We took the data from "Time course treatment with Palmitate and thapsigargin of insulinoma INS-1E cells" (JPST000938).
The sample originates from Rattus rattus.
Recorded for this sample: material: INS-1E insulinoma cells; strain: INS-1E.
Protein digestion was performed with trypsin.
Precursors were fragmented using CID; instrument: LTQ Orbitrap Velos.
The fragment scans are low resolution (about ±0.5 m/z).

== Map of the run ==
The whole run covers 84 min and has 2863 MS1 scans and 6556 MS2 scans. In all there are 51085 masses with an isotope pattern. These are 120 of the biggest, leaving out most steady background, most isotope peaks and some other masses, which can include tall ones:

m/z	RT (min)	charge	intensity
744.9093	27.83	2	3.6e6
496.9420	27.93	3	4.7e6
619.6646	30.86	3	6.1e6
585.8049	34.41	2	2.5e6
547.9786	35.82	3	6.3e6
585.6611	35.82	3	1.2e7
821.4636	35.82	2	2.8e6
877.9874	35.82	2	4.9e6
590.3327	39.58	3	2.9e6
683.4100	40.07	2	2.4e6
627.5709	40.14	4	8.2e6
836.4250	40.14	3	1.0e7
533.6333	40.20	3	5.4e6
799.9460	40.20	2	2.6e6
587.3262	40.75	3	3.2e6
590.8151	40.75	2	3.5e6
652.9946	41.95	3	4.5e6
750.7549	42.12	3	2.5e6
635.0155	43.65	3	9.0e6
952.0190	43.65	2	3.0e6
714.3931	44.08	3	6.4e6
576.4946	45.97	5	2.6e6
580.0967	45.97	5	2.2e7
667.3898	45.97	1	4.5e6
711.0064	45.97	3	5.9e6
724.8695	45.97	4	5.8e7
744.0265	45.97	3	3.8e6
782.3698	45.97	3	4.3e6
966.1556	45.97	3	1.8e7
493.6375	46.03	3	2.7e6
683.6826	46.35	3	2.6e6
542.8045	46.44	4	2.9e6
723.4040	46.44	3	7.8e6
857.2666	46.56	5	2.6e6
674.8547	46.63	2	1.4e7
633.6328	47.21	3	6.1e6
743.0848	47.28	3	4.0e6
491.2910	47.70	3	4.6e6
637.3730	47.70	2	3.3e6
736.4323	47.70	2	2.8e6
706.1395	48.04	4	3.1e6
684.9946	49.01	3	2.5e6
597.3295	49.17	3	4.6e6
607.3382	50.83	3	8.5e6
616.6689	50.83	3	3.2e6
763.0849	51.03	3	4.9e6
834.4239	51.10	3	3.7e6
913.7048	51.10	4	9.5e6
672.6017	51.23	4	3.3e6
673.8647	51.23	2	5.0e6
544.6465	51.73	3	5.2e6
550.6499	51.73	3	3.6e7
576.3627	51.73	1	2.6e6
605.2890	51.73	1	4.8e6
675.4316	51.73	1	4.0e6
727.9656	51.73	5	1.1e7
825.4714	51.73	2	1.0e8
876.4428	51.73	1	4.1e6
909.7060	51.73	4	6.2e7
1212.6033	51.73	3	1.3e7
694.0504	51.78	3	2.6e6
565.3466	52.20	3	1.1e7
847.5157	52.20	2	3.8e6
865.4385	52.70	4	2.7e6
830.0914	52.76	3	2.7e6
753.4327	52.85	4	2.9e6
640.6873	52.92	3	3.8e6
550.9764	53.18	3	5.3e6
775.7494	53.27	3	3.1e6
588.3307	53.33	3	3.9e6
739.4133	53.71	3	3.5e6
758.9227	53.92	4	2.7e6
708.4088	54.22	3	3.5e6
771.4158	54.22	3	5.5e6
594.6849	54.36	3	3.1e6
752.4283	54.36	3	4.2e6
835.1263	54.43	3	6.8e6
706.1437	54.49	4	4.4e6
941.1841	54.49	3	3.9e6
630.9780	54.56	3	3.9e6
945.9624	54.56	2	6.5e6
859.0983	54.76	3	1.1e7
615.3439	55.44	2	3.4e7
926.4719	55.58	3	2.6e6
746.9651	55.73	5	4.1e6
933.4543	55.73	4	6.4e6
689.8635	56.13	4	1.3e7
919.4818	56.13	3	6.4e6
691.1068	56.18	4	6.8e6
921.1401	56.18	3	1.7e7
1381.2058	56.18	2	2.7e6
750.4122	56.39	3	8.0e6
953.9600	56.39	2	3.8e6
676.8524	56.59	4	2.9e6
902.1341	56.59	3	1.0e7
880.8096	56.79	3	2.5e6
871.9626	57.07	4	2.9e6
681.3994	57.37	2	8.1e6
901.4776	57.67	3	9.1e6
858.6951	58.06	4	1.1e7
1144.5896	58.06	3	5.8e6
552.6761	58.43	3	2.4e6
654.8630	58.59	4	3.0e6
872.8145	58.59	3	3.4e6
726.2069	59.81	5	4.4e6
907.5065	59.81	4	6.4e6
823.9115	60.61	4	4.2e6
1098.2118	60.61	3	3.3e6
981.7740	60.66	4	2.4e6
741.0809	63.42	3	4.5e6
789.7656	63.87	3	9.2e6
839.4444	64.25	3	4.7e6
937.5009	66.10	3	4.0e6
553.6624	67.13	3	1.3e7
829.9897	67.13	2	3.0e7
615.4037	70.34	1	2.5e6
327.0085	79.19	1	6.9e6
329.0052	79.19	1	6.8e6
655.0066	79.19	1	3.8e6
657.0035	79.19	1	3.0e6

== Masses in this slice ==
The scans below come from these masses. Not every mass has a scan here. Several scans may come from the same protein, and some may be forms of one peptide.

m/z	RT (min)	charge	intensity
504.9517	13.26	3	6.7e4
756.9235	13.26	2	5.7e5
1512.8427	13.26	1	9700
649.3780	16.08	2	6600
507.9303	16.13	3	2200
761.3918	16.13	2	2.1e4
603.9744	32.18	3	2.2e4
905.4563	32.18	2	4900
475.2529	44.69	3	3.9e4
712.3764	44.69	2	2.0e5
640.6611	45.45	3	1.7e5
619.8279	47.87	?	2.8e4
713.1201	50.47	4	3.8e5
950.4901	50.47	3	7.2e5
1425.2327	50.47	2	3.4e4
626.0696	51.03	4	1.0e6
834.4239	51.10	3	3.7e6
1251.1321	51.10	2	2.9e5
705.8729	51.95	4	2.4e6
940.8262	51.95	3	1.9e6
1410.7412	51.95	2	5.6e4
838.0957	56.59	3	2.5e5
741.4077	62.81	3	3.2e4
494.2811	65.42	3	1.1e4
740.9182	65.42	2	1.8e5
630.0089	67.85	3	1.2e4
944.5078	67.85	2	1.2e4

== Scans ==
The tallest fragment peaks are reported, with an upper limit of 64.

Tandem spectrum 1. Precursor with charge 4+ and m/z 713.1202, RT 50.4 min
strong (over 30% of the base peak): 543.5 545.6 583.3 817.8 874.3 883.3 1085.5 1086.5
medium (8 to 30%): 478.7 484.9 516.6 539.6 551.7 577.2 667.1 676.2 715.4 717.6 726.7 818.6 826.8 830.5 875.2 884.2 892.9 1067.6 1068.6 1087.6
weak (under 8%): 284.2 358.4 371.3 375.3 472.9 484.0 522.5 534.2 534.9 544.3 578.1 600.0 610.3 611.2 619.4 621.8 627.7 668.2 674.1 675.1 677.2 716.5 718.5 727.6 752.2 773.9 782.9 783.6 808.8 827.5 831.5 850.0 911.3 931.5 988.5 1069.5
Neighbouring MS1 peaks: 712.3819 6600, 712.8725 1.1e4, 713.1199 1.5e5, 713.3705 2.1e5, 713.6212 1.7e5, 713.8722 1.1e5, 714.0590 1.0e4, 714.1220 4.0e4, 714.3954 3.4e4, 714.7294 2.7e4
Likeliest peptide: [+304.2054]-RYDVGAPSSITISLPGTDPQDAER
Confidence: firm
Protein: Transmembrane protein 115 (Predicted) (Tmem115, A6I2X2, Rattus norvegicus)
Identified fragments: 375.3 -> y3, 715.4 -> y6, 830.5 -> y7, 988.5 -> y9, 1085.5 -> y10, 543.5 -> y10(2+), 676.2 -> b10(2+), 726.7 -> b11(2+), 782.9 -> b12(2+), 826.8 -> b13(2+), 883.3 -> b14(2+), 716.5 -> y6 M+1, 831.5 -> y7 M+1, 1086.5 -> y10 M+1

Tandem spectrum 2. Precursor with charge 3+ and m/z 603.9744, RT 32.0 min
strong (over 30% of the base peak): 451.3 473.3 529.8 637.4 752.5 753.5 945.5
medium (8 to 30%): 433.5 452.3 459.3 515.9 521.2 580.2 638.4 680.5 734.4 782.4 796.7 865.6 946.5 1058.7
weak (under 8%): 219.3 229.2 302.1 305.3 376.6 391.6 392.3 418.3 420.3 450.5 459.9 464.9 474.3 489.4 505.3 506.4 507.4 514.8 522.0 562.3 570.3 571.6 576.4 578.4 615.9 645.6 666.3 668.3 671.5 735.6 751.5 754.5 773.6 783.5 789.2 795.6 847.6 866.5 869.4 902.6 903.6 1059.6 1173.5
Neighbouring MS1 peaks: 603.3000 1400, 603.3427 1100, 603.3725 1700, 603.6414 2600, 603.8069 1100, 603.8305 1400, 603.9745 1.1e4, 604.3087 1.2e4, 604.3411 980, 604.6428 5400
Likeliest peptide: [+304.2054]-SEM[+15.9949]NYIDGEK[+304.2054]
Confidence: firm
Protein: RCG57450 (rCG_57450, A6JH59, Rattus norvegicus)
Identified fragments: 451.3 -> y1, 580.2 -> y2, 637.4 -> y3, 752.5 -> y4, 865.6 -> y5, 433.5 -> y5(2+), 514.8 -> y6(2+), 645.6 -> y8(2+), 392.3 -> b1, 668.3 -> b3, 782.4 -> b4, 945.5 -> b5, 473.3 -> b5(2+), 1058.7 -> b6, 529.8 -> b6(2+), 1173.5 -> b7, 615.9 -> b8(2+), 680.5 -> b9(2+), 562.3 -> y2-18, 734.4 -> y4-18, 452.3 -> y1 M+1, 638.4 -> y3 M+1, 735.6 -> y4-18 M+1, 753.5 -> y4 M+1, 783.5 -> b4 M+1, 866.5 -> y5 M+1, 946.5 -> b5 M+1, 1059.6 -> b6 M+1

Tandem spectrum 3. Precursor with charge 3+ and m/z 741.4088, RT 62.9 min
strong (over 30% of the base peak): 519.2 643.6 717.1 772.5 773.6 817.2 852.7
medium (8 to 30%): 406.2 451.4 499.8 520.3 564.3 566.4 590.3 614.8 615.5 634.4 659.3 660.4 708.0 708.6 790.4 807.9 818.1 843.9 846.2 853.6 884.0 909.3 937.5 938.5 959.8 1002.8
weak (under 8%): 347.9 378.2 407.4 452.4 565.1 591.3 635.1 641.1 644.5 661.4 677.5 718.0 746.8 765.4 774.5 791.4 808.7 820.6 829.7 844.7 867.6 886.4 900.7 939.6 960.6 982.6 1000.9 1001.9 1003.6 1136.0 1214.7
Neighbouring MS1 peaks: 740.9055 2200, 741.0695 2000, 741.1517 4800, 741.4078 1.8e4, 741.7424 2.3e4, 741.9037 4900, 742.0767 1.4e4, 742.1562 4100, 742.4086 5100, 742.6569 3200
Likeliest peptide: [+42.0106]-AEYLASIFGTEK[+304.2054]DK[+304.2054]
Confidence: firm
Protein: Splicing factor U2AF 26 kDa subunit (U2af1l4, Q7TP17, Rattus norvegicus)
Identified fragments: 451.4 -> y1, 566.4 -> y2, 499.8 -> y3(2+), 643.6 -> y6(2+), 717.1 -> y7(2+), 817.2 -> y9(2+), 852.7 -> y10(2+), 909.3 -> y11(2+), 406.2 -> b3, 519.2 -> b4, 590.3 -> b5, 790.4 -> b7, 937.5 -> b8, 708.0 -> y7-18(2+), 659.3 -> b6-18, 378.2 -> a3, 407.4 -> b3 M+1, 452.4 -> y1 M+1, 520.3 -> b4 M+1, 591.3 -> b5 M+1, 660.4 -> b6-18 M+1, 791.4 -> b7 M+1, 938.5 -> b8 M+1

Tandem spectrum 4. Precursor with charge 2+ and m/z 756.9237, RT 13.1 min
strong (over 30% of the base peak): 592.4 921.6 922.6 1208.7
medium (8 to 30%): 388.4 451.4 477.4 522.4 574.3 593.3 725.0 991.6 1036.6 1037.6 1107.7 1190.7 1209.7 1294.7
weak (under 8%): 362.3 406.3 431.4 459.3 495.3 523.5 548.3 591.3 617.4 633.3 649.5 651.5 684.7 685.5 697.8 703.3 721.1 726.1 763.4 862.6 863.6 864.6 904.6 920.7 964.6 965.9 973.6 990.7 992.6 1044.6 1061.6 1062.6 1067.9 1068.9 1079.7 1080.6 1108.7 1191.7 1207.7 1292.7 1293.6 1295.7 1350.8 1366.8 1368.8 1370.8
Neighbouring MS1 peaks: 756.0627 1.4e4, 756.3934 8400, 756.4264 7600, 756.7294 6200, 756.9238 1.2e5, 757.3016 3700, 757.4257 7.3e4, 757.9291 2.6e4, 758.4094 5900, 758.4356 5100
Likeliest peptide: [+304.2054]-TAN[+0.9840]GNVEAK[+304.2054]
Confidence: firm
Protein: Metastasis-associated gene family, member 2 (Mta2, B2GV01, Rattus norvegicus)
Identified fragments: 451.4 -> y1, 522.4 -> y2, 651.5 -> y3, 921.6 -> y6, 1036.6 -> y7, 1107.7 -> y8, 406.3 -> b1, 477.4 -> b2, 592.4 -> b3, 649.5 -> b4, 763.4 -> b5, 862.6 -> b6, 991.6 -> b7, 1062.6 -> b8, 904.6 -> y6-17, 459.3 -> b2-18, 574.3 -> b3-18, 973.6 -> b7-18, 1044.6 -> b8-18, 523.5 -> y2 M+1, 593.3 -> b3 M+1, 863.6 -> b6 M+1, 922.6 -> y6 M+1, 992.6 -> b7 M+1, 1037.6 -> y7 M+1, 1108.7 -> y8 M+1

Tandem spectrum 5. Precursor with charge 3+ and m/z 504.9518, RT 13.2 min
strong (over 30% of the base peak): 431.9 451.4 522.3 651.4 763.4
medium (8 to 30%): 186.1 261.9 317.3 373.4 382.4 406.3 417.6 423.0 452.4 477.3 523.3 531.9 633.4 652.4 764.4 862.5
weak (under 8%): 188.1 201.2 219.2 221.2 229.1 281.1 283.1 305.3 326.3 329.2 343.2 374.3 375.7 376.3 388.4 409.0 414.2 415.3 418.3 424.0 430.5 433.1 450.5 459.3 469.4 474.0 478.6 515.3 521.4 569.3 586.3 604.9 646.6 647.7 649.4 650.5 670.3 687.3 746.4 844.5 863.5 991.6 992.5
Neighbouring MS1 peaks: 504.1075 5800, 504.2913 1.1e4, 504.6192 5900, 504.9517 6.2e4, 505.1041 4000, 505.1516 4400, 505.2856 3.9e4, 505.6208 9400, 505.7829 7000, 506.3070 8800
The same neutral mass as scan 4, at another charge and at about the same time. Shared peaks include scan 4's b2, b4, b5, b6, b7, y1, y2 and y3.
Likeliest peptide: [+304.2054]-TAN[+0.9840]GNVEAK[+304.2054]
Confidence: good
Protein: Metastasis-associated gene family, member 2 (Mta2, B2GV01, Rattus norvegicus)
Identified fragments: 451.4 -> y1, 522.3 -> y2, 261.9 -> y2(2+), 651.4 -> y3, 326.3 -> y3(2+), 406.3 -> b1, 477.3 -> b2, 649.4 -> b4, 763.4 -> b5, 382.4 -> b5(2+), 862.5 -> b6, 431.9 -> b6(2+), 991.6 -> b7, 531.9 -> b8(2+), 633.4 -> y3-18, 459.3 -> b2-18, 746.4 -> b5-17, 373.4 -> b5-18(2+), 844.5 -> b6-18, 423.0 -> b6-18(2+), 452.4 -> y1 M+1, 523.3 -> y2 M+1, 652.4 -> y3 M+1, 764.4 -> b5 M+1, 863.5 -> b6 M+1, 992.5 -> b7 M+1

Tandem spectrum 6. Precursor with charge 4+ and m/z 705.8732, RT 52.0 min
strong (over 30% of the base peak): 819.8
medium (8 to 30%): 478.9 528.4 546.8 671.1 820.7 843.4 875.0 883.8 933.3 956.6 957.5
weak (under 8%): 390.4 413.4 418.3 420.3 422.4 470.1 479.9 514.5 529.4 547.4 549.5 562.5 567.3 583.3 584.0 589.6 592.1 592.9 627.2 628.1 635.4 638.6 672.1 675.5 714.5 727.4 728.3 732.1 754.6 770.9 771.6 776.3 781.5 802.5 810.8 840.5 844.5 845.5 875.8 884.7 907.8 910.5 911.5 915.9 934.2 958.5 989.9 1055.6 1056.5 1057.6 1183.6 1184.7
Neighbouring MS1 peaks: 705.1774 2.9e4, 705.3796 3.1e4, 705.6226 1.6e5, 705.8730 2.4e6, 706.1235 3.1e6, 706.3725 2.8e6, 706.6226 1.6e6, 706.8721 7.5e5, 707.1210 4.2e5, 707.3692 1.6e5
Likeliest peptide: [+304.2054]-DM[+15.9949]M[+15.9949]ELVQPSISGVDLDK[+304.2054]FR
Confidence: firm
Protein: Secretagogin (Scgn, Q6R556, Rattus norvegicus)
Identified fragments: 671.1 -> y9(2+), 727.4 -> y10(2+), 819.8 -> y12(2+), 546.8 -> y12(3+), 883.8 -> y13(2+), 933.3 -> y14(2+), 420.3 -> b1, 567.3 -> b2, 843.4 -> b4, 956.6 -> b5, 478.9 -> b5(2+), 1055.6 -> b6, 528.4 -> b6(2+), 1183.6 -> b7, 875.0 -> y13-18(2+) or y13-17(2+), 844.5 -> b4 M+1, 957.5 -> b5 M+1, 1056.5 -> b6 M+1, 1184.7 -> b7 M+1

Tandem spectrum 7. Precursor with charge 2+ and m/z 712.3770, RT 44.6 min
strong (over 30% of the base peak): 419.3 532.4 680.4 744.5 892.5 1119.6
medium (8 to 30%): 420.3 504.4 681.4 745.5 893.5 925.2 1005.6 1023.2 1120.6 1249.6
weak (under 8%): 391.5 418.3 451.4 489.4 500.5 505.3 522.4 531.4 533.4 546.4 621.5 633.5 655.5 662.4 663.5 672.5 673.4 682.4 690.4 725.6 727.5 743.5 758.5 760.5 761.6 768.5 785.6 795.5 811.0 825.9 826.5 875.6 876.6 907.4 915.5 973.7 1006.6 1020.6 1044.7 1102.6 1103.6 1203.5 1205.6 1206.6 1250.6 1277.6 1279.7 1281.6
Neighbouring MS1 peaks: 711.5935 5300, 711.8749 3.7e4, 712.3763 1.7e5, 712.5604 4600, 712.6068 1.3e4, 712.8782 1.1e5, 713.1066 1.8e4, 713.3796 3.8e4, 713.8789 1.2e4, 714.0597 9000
Likeliest peptide: [+304.2054]-NIPDYLNDR
Confidence: firm
Protein: Germinal-center associated nuclear protein (Mcm3ap, A6JKD0, Rattus norvegicus)
Identified fragments: 680.4 -> y5, 795.5 -> y6, 892.5 -> y7, 1005.6 -> y8, 419.3 -> b1, 532.4 -> b2, 744.5 -> b4, 1020.6 -> b6, 1249.6 -> b8, 662.4 -> y5-18, 663.5 -> y5-17, 727.5 -> b4-17, 504.4 -> a2, 420.3 -> b1 M+1, 533.4 -> b2 M+1, 681.4 -> y5 M+1, 745.5 -> b4 M+1, 893.5 -> y7 M+1, 1006.6 -> y8 M+1, 1250.6 -> b8 M+1

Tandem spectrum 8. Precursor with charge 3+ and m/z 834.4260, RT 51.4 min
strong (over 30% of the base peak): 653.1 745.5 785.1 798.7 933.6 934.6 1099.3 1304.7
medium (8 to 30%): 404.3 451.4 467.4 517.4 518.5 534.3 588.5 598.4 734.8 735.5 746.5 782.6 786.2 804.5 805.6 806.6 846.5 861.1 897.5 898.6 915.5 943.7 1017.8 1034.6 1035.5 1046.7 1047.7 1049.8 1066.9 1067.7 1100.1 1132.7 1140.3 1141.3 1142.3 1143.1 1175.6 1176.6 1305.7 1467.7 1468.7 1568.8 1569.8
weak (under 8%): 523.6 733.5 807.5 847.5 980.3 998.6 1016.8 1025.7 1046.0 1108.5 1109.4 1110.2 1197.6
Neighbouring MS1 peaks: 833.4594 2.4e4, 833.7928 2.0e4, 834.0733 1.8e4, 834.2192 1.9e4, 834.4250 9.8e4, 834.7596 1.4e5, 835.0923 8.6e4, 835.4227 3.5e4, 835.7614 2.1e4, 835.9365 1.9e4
Likeliest peptide: [+304.2054]-VISEAELEEYTSTM[+15.9949]M[+15.9949]K[+304.2054]
Confidence: firm
Protein: a variant or close relative of Secretagogin (Scgn, Q6R556, Rattus norvegicus)
Identified fragments: 451.4 -> y1, 598.4 -> y2, 745.5 -> y3, 846.5 -> y4, 1034.6 -> y6, 1197.6 -> y7, 1049.8 -> y15(2+), 404.3 -> b1, 517.4 -> b2, 733.5 -> b4, 804.5 -> b5, 1046.7 -> b7, 1175.6 -> b8, 588.5 -> b8(2+), 1304.7 -> b9, 653.1 -> b9(2+), 1467.7 -> b10, 734.8 -> b10(2+), 943.7 -> b14-18(2+), 467.4 -> y5(2+) or b6(2+), 785.1 -> b11(2+) or y10(2+), 915.5 -> y5-18 or b6-18, 933.6 -> b6 or y5, 1568.8 -> y10 or b11, 518.5 -> b2 M+1, 746.5 -> y3 M+1, 847.5 -> y4 M+1, 1035.5 -> y6 M+1, 1047.7 -> b7 M+1, 1176.6 -> b8 M+1, 1305.7 -> b9 M+1, 1468.7 -> b10 M+1

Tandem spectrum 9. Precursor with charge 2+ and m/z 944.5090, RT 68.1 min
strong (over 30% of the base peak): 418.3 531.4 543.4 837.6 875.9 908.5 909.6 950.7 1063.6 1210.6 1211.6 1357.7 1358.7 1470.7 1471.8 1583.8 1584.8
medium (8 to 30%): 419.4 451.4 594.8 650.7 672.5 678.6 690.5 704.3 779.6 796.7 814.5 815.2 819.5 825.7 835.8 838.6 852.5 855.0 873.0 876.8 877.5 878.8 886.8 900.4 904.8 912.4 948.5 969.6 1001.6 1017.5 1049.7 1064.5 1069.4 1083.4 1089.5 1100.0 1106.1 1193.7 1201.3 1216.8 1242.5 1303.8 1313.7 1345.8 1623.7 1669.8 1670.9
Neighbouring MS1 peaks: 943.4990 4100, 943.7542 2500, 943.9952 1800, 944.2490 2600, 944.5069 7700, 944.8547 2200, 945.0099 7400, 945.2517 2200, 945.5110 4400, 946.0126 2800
Likeliest peptide: [+304.2054]-ILFFDEFESIAPR
Confidence: firm
Protein: Peroxisomal ATPase PEX1 (Pex1, D3ZZB2, Rattus norvegicus)
Identified fragments: 543.4 -> y5, 672.5 -> y6, 819.5 -> y7, 948.5 -> y8, 1063.6 -> y9, 1210.6 -> y10, 1357.7 -> y11, 1470.7 -> y12, 418.3 -> b1, 531.4 -> b2, 678.6 -> b3, 1216.8 -> b7, 1345.8 -> b8, 419.4 -> b1 M+1, 1064.5 -> y9 M+1, 1211.6 -> y10 M+1, 1358.7 -> y11 M+1, 1471.8 -> y12 M+1

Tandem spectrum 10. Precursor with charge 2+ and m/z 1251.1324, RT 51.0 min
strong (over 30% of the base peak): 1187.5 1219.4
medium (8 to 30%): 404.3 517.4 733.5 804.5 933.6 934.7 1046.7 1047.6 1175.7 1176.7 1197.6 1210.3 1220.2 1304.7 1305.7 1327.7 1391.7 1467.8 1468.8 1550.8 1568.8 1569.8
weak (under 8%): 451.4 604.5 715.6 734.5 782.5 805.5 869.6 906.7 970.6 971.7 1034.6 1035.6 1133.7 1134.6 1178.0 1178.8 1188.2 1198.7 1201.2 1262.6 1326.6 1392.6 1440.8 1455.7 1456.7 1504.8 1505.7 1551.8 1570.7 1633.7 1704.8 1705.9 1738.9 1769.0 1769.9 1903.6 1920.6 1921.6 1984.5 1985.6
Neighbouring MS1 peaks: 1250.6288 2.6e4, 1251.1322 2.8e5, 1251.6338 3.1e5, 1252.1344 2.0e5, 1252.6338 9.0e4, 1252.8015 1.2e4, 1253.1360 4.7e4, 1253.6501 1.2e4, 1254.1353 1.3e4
The same neutral mass as scan 8, at another charge and at about the same time. The peaks in common include that scan's b5, b7, b8, b9, b10, y1, y6 and y7.
Likeliest peptide: [+304.2054]-VISEAELEEYTSTM[+15.9949]M[+15.9949]K[+304.2054]
Confidence: firm
Protein: a variant or close relative of Secretagogin (Scgn, Q6R556, Rattus norvegicus)
Identified fragments: 451.4 -> y1, 1034.6 -> y6, 1197.6 -> y7, 1326.6 -> y8, 1455.7 -> y9, 1568.8 -> y10, 1769.0 -> y12, 404.3 -> b1, 517.4 -> b2, 604.5 -> b3, 733.5 -> b4, 804.5 -> b5, 1046.7 -> b7, 1175.7 -> b8, 1304.7 -> b9, 1467.8 -> b10, 715.6 -> b4-18, 1738.9 -> b13-18, 933.6 -> b6 or y5, 1550.8 -> y10-18 or b11-18, 734.5 -> b4 M+1, 805.5 -> b5 M+1, 1035.6 -> y6 M+1, 1047.6 -> b7 M+1, 1176.7 -> b8 M+1, 1198.7 -> y7 M+1, 1305.7 -> b9 M+1, 1456.7 -> y9 M+1, 1468.8 -> b10 M+1, 1569.8 -> y10 M+1, 1769.9 -> y12 M+1

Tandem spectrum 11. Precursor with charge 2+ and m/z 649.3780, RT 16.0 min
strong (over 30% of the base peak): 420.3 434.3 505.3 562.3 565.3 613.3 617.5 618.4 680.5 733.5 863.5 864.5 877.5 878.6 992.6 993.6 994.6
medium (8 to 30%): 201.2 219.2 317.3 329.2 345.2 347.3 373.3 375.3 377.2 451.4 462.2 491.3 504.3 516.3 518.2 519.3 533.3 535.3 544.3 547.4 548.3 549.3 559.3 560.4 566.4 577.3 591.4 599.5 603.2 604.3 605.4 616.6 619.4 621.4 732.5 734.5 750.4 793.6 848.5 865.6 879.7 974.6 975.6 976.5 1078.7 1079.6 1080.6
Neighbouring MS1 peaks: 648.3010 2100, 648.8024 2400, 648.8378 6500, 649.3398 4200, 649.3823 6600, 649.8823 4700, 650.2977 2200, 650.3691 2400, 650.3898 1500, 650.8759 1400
Likeliest peptide: unidentified

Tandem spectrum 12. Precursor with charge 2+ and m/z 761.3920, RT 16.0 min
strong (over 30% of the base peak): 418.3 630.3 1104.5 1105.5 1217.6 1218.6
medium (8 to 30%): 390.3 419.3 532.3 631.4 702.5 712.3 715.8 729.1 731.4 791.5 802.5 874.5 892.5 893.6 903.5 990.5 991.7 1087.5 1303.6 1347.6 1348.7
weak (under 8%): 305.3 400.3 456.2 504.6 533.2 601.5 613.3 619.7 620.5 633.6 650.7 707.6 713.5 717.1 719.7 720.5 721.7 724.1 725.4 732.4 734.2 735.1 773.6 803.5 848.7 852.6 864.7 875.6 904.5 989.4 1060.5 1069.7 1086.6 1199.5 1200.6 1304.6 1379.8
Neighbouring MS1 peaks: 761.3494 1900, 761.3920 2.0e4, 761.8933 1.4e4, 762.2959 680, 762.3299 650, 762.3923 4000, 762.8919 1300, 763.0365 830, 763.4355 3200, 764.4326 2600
Likeliest peptide: [+304.2054]-INSTATPDQDR
Confidence: firm
Protein: STE20-like serine/threonine-protein kinase (Slk, O08815, Rattus norvegicus)
Identified fragments: 418.3 -> y3, 533.2 -> y4, 630.3 -> y5, 731.4 -> y6, 802.5 -> y7, 903.5 -> y8, 990.5 -> y9, 1104.5 -> y10, 532.3 -> b2, 720.5 -> b4, 791.5 -> b5, 892.5 -> b6, 1347.6 -> b10, 400.3 -> y3-18, 613.3 -> y5-17, 601.5 -> b3-18, 702.5 -> b4-18, 773.6 -> b5-18, 874.5 -> b6-18, 1086.6 -> b8-18, 390.3 -> a1, 864.7 -> a6, 1087.5 -> y10-17 or b8-17, 419.3 -> y3 M+1, 631.4 -> y5 M+1, 732.4 -> y6 M+1, 803.5 -> y7 M+1, 893.6 -> b6 M+1, 904.5 -> y8 M+1, 991.7 -> y9 M+1, 1105.5 -> y10 M+1, 1348.7 -> b10 M+1

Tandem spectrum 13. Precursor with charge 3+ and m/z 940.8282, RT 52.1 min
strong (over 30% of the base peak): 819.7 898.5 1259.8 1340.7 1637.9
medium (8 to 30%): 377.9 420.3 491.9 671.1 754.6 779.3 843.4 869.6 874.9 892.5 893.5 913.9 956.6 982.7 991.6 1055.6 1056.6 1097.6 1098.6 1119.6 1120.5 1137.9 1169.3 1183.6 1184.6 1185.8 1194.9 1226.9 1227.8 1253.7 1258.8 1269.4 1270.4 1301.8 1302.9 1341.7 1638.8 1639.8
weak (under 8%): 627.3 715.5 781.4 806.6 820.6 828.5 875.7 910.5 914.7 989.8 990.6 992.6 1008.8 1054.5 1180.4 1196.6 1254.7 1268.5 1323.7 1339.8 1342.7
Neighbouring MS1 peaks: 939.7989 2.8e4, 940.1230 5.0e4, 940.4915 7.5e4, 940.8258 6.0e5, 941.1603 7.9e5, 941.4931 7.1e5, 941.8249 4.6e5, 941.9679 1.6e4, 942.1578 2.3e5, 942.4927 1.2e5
The same neutral mass as scan 6, at another charge and at about the same time. The peaks in common include that scan's b1, b4, b5, b6, b7, y9(2+) and y12(2+).
Likeliest peptide: [+304.2054]-DM[+15.9949]M[+15.9949]ELVQPSISGVDLDK[+304.2054]FR
Confidence: firm
Protein: Secretagogin (Scgn, Q6R556, Rattus norvegicus)
Identified fragments: 754.6 -> y3, 377.9 -> y3(2+), 869.6 -> y4, 982.7 -> y5, 491.9 -> y5(2+), 1097.6 -> y6, 1196.6 -> y7, 1253.7 -> y8, 627.3 -> y8(2+), 1340.7 -> y9, 671.1 -> y9(2+), 1637.9 -> y12, 819.7 -> y12(2+), 989.8 -> y15(2+), 1054.5 -> y16(2+), 420.3 -> b1, 843.4 -> b4, 956.6 -> b5, 1055.6 -> b6, 1183.6 -> b7, 1056.6 -> b6 M+1, 1098.6 -> y6 M+1, 1184.6 -> b7 M+1, 1254.7 -> y8 M+1, 1341.7 -> y9 M+1, 1638.8 -> y12 M+1

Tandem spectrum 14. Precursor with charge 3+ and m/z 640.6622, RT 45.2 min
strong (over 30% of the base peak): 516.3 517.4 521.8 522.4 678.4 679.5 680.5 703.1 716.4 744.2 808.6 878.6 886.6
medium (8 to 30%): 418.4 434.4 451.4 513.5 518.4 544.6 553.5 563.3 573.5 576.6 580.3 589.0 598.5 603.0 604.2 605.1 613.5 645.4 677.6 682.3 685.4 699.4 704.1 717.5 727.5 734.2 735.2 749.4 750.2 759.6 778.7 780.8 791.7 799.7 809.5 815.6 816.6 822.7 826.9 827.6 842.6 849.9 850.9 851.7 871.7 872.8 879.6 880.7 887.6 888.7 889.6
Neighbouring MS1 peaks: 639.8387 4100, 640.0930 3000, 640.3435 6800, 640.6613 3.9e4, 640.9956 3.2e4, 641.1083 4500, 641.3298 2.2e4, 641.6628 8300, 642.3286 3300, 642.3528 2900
Likeliest peptide: [+304.2054]-EEDAERAVAELNNR
Confidence: firm
Protein: Splicing factor U2AF 26 kDa subunit (U2af1l4, Q7TP17, Rattus norvegicus)
Identified fragments: 516.3 -> y4, 645.4 -> y5, 716.4 -> y6, 815.6 -> y7, 886.6 -> y8, 521.8 -> y9(2+), 744.2 -> y13(2+), 434.4 -> b1, 563.3 -> b2, 678.4 -> b3, 749.4 -> b4, 878.6 -> b5, 553.5 -> b7(2+), 603.0 -> b8(2+), 703.1 -> b10(2+), 759.6 -> b11(2+), 816.6 -> b12(2+), 717.5 -> y6 M+1, 879.6 -> b5 M+1, 887.6 -> y8 M+1

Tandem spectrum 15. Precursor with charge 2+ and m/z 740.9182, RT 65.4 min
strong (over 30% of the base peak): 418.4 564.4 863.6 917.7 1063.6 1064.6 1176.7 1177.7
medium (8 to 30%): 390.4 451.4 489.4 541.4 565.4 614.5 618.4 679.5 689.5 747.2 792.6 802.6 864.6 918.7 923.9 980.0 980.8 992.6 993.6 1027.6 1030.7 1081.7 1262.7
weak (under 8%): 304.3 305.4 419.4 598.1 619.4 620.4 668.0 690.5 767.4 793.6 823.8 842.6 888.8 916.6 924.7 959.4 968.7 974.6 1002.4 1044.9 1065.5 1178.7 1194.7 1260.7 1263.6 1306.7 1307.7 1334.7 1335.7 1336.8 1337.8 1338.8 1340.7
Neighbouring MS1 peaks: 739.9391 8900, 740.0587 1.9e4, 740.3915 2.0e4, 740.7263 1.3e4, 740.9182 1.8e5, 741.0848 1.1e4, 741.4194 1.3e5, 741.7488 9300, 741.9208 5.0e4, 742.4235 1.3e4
Likeliest peptide: [+304.2054]-LAEALDLFER
Confidence: firm
Protein: Pentatricopeptide repeat-containing protein 1, mitochondrial (Ptcd1, A2VD13, Rattus norvegicus)
Identified fragments: 304.3 -> y2, 451.4 -> y3, 564.4 -> y4, 679.5 -> y5, 792.6 -> y6, 863.6 -> y7, 992.6 -> y8, 1063.6 -> y9, 418.4 -> b1, 489.4 -> b2, 618.4 -> b3, 689.5 -> b4, 802.6 -> b5, 917.7 -> b6, 1030.7 -> b7, 1306.7 -> b9, 974.6 -> y8-18, 390.4 -> a1, 419.4 -> b1 M+1, 565.4 -> y4 M+1, 619.4 -> b3 M+1, 690.5 -> b4 M+1, 793.6 -> y6 M+1, 864.6 -> y7 M+1, 918.7 -> b6 M+1, 993.6 -> y8 M+1, 1064.6 -> y9 M+1, 1307.7 -> b9 M+1

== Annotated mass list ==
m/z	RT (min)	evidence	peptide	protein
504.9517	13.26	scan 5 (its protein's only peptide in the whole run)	[+304.2054]-TAN[+0.9840]GNVEAK[+304.2054]	Mta2 (rests on one peptide)
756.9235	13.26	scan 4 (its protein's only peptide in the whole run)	[+304.2054]-TAN[+0.9840]GNVEAK[+304.2054]	Mta2 (rests on one peptide)
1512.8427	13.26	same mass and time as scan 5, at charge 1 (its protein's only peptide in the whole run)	[+304.2054]-TAN[+0.9840]GNVEAK[+304.2054]	Mta2 (rests on one peptide)
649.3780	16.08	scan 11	unassigned	-
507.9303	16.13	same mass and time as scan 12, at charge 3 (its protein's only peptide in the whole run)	[+304.2054]-INSTATPDQDR	Slk (rests on one peptide)
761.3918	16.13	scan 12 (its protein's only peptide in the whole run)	[+304.2054]-INSTATPDQDR	Slk (rests on one peptide)
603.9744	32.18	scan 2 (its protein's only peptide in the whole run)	[+304.2054]-SEM[+15.9949]NYIDGEK[+304.2054]	RCG57450 (A6JH59) (rests on one peptide)
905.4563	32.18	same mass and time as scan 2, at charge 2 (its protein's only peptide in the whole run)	[+304.2054]-SEM[+15.9949]NYIDGEK[+304.2054]	RCG57450 (A6JH59) (rests on one peptide)
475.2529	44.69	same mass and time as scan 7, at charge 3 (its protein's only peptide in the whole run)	[+304.2054]-NIPDYLNDR	Mcm3ap (rests on one peptide)
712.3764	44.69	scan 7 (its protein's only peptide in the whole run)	[+304.2054]-NIPDYLNDR	Mcm3ap (rests on one peptide)
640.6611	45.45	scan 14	[+304.2054]-EEDAERAVAELNNR	U2af1l4
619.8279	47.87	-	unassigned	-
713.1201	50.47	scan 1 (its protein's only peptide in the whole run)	[+304.2054]-RYDVGAPSSITISLPGTDPQDAER	Tmem115 (rests on one peptide)
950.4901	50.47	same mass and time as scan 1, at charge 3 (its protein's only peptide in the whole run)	[+304.2054]-RYDVGAPSSITISLPGTDPQDAER	Tmem115 (rests on one peptide)
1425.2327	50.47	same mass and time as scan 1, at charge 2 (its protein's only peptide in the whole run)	[+304.2054]-RYDVGAPSSITISLPGTDPQDAER	Tmem115 (rests on one peptide)
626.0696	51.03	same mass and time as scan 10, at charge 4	[+304.2054]-VISEAELEEYTSTM[+15.9949]M[+15.9949]K[+304.2054]	a variant or close relative of Scgn
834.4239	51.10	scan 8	[+304.2054]-VISEAELEEYTSTM[+15.9949]M[+15.9949]K[+304.2054]	a variant or close relative of Scgn
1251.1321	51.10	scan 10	[+304.2054]-VISEAELEEYTSTM[+15.9949]M[+15.9949]K[+304.2054]	a variant or close relative of Scgn
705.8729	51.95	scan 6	[+304.2054]-DM[+15.9949]M[+15.9949]ELVQPSISGVDLDK[+304.2054]FR	Scgn
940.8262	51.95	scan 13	[+304.2054]-DM[+15.9949]M[+15.9949]ELVQPSISGVDLDK[+304.2054]FR	Scgn
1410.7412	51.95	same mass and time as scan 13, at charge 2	[+304.2054]-DM[+15.9949]M[+15.9949]ELVQPSISGVDLDK[+304.2054]FR	Scgn
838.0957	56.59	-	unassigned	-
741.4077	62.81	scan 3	[+42.0106]-AEYLASIFGTEK[+304.2054]DK[+304.2054]	U2af1l4
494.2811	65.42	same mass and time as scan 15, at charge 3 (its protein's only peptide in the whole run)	[+304.2054]-LAEALDLFER	Ptcd1 (rests on one peptide)
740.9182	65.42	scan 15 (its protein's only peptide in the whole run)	[+304.2054]-LAEALDLFER	Ptcd1 (rests on one peptide)
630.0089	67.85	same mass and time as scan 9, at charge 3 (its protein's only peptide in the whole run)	[+304.2054]-ILFFDEFESIAPR	Pex1 (rests on one peptide)
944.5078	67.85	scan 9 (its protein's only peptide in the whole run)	[+304.2054]-ILFFDEFESIAPR	Pex1 (rests on one peptide)

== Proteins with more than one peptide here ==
- Scans 3 and 14: 2 peptides of Splicing factor U2AF 26 kDa subunit (U2af1l4, Q7TP17, Rattus norvegicus). These scans cover residues 2-15 and 120-133 of its 220 residues.
- Scans 6, 8, 10 and 13: 2 peptides of Secretagogin (Scgn, Q6R556, Rattus norvegicus) or of its close relatives.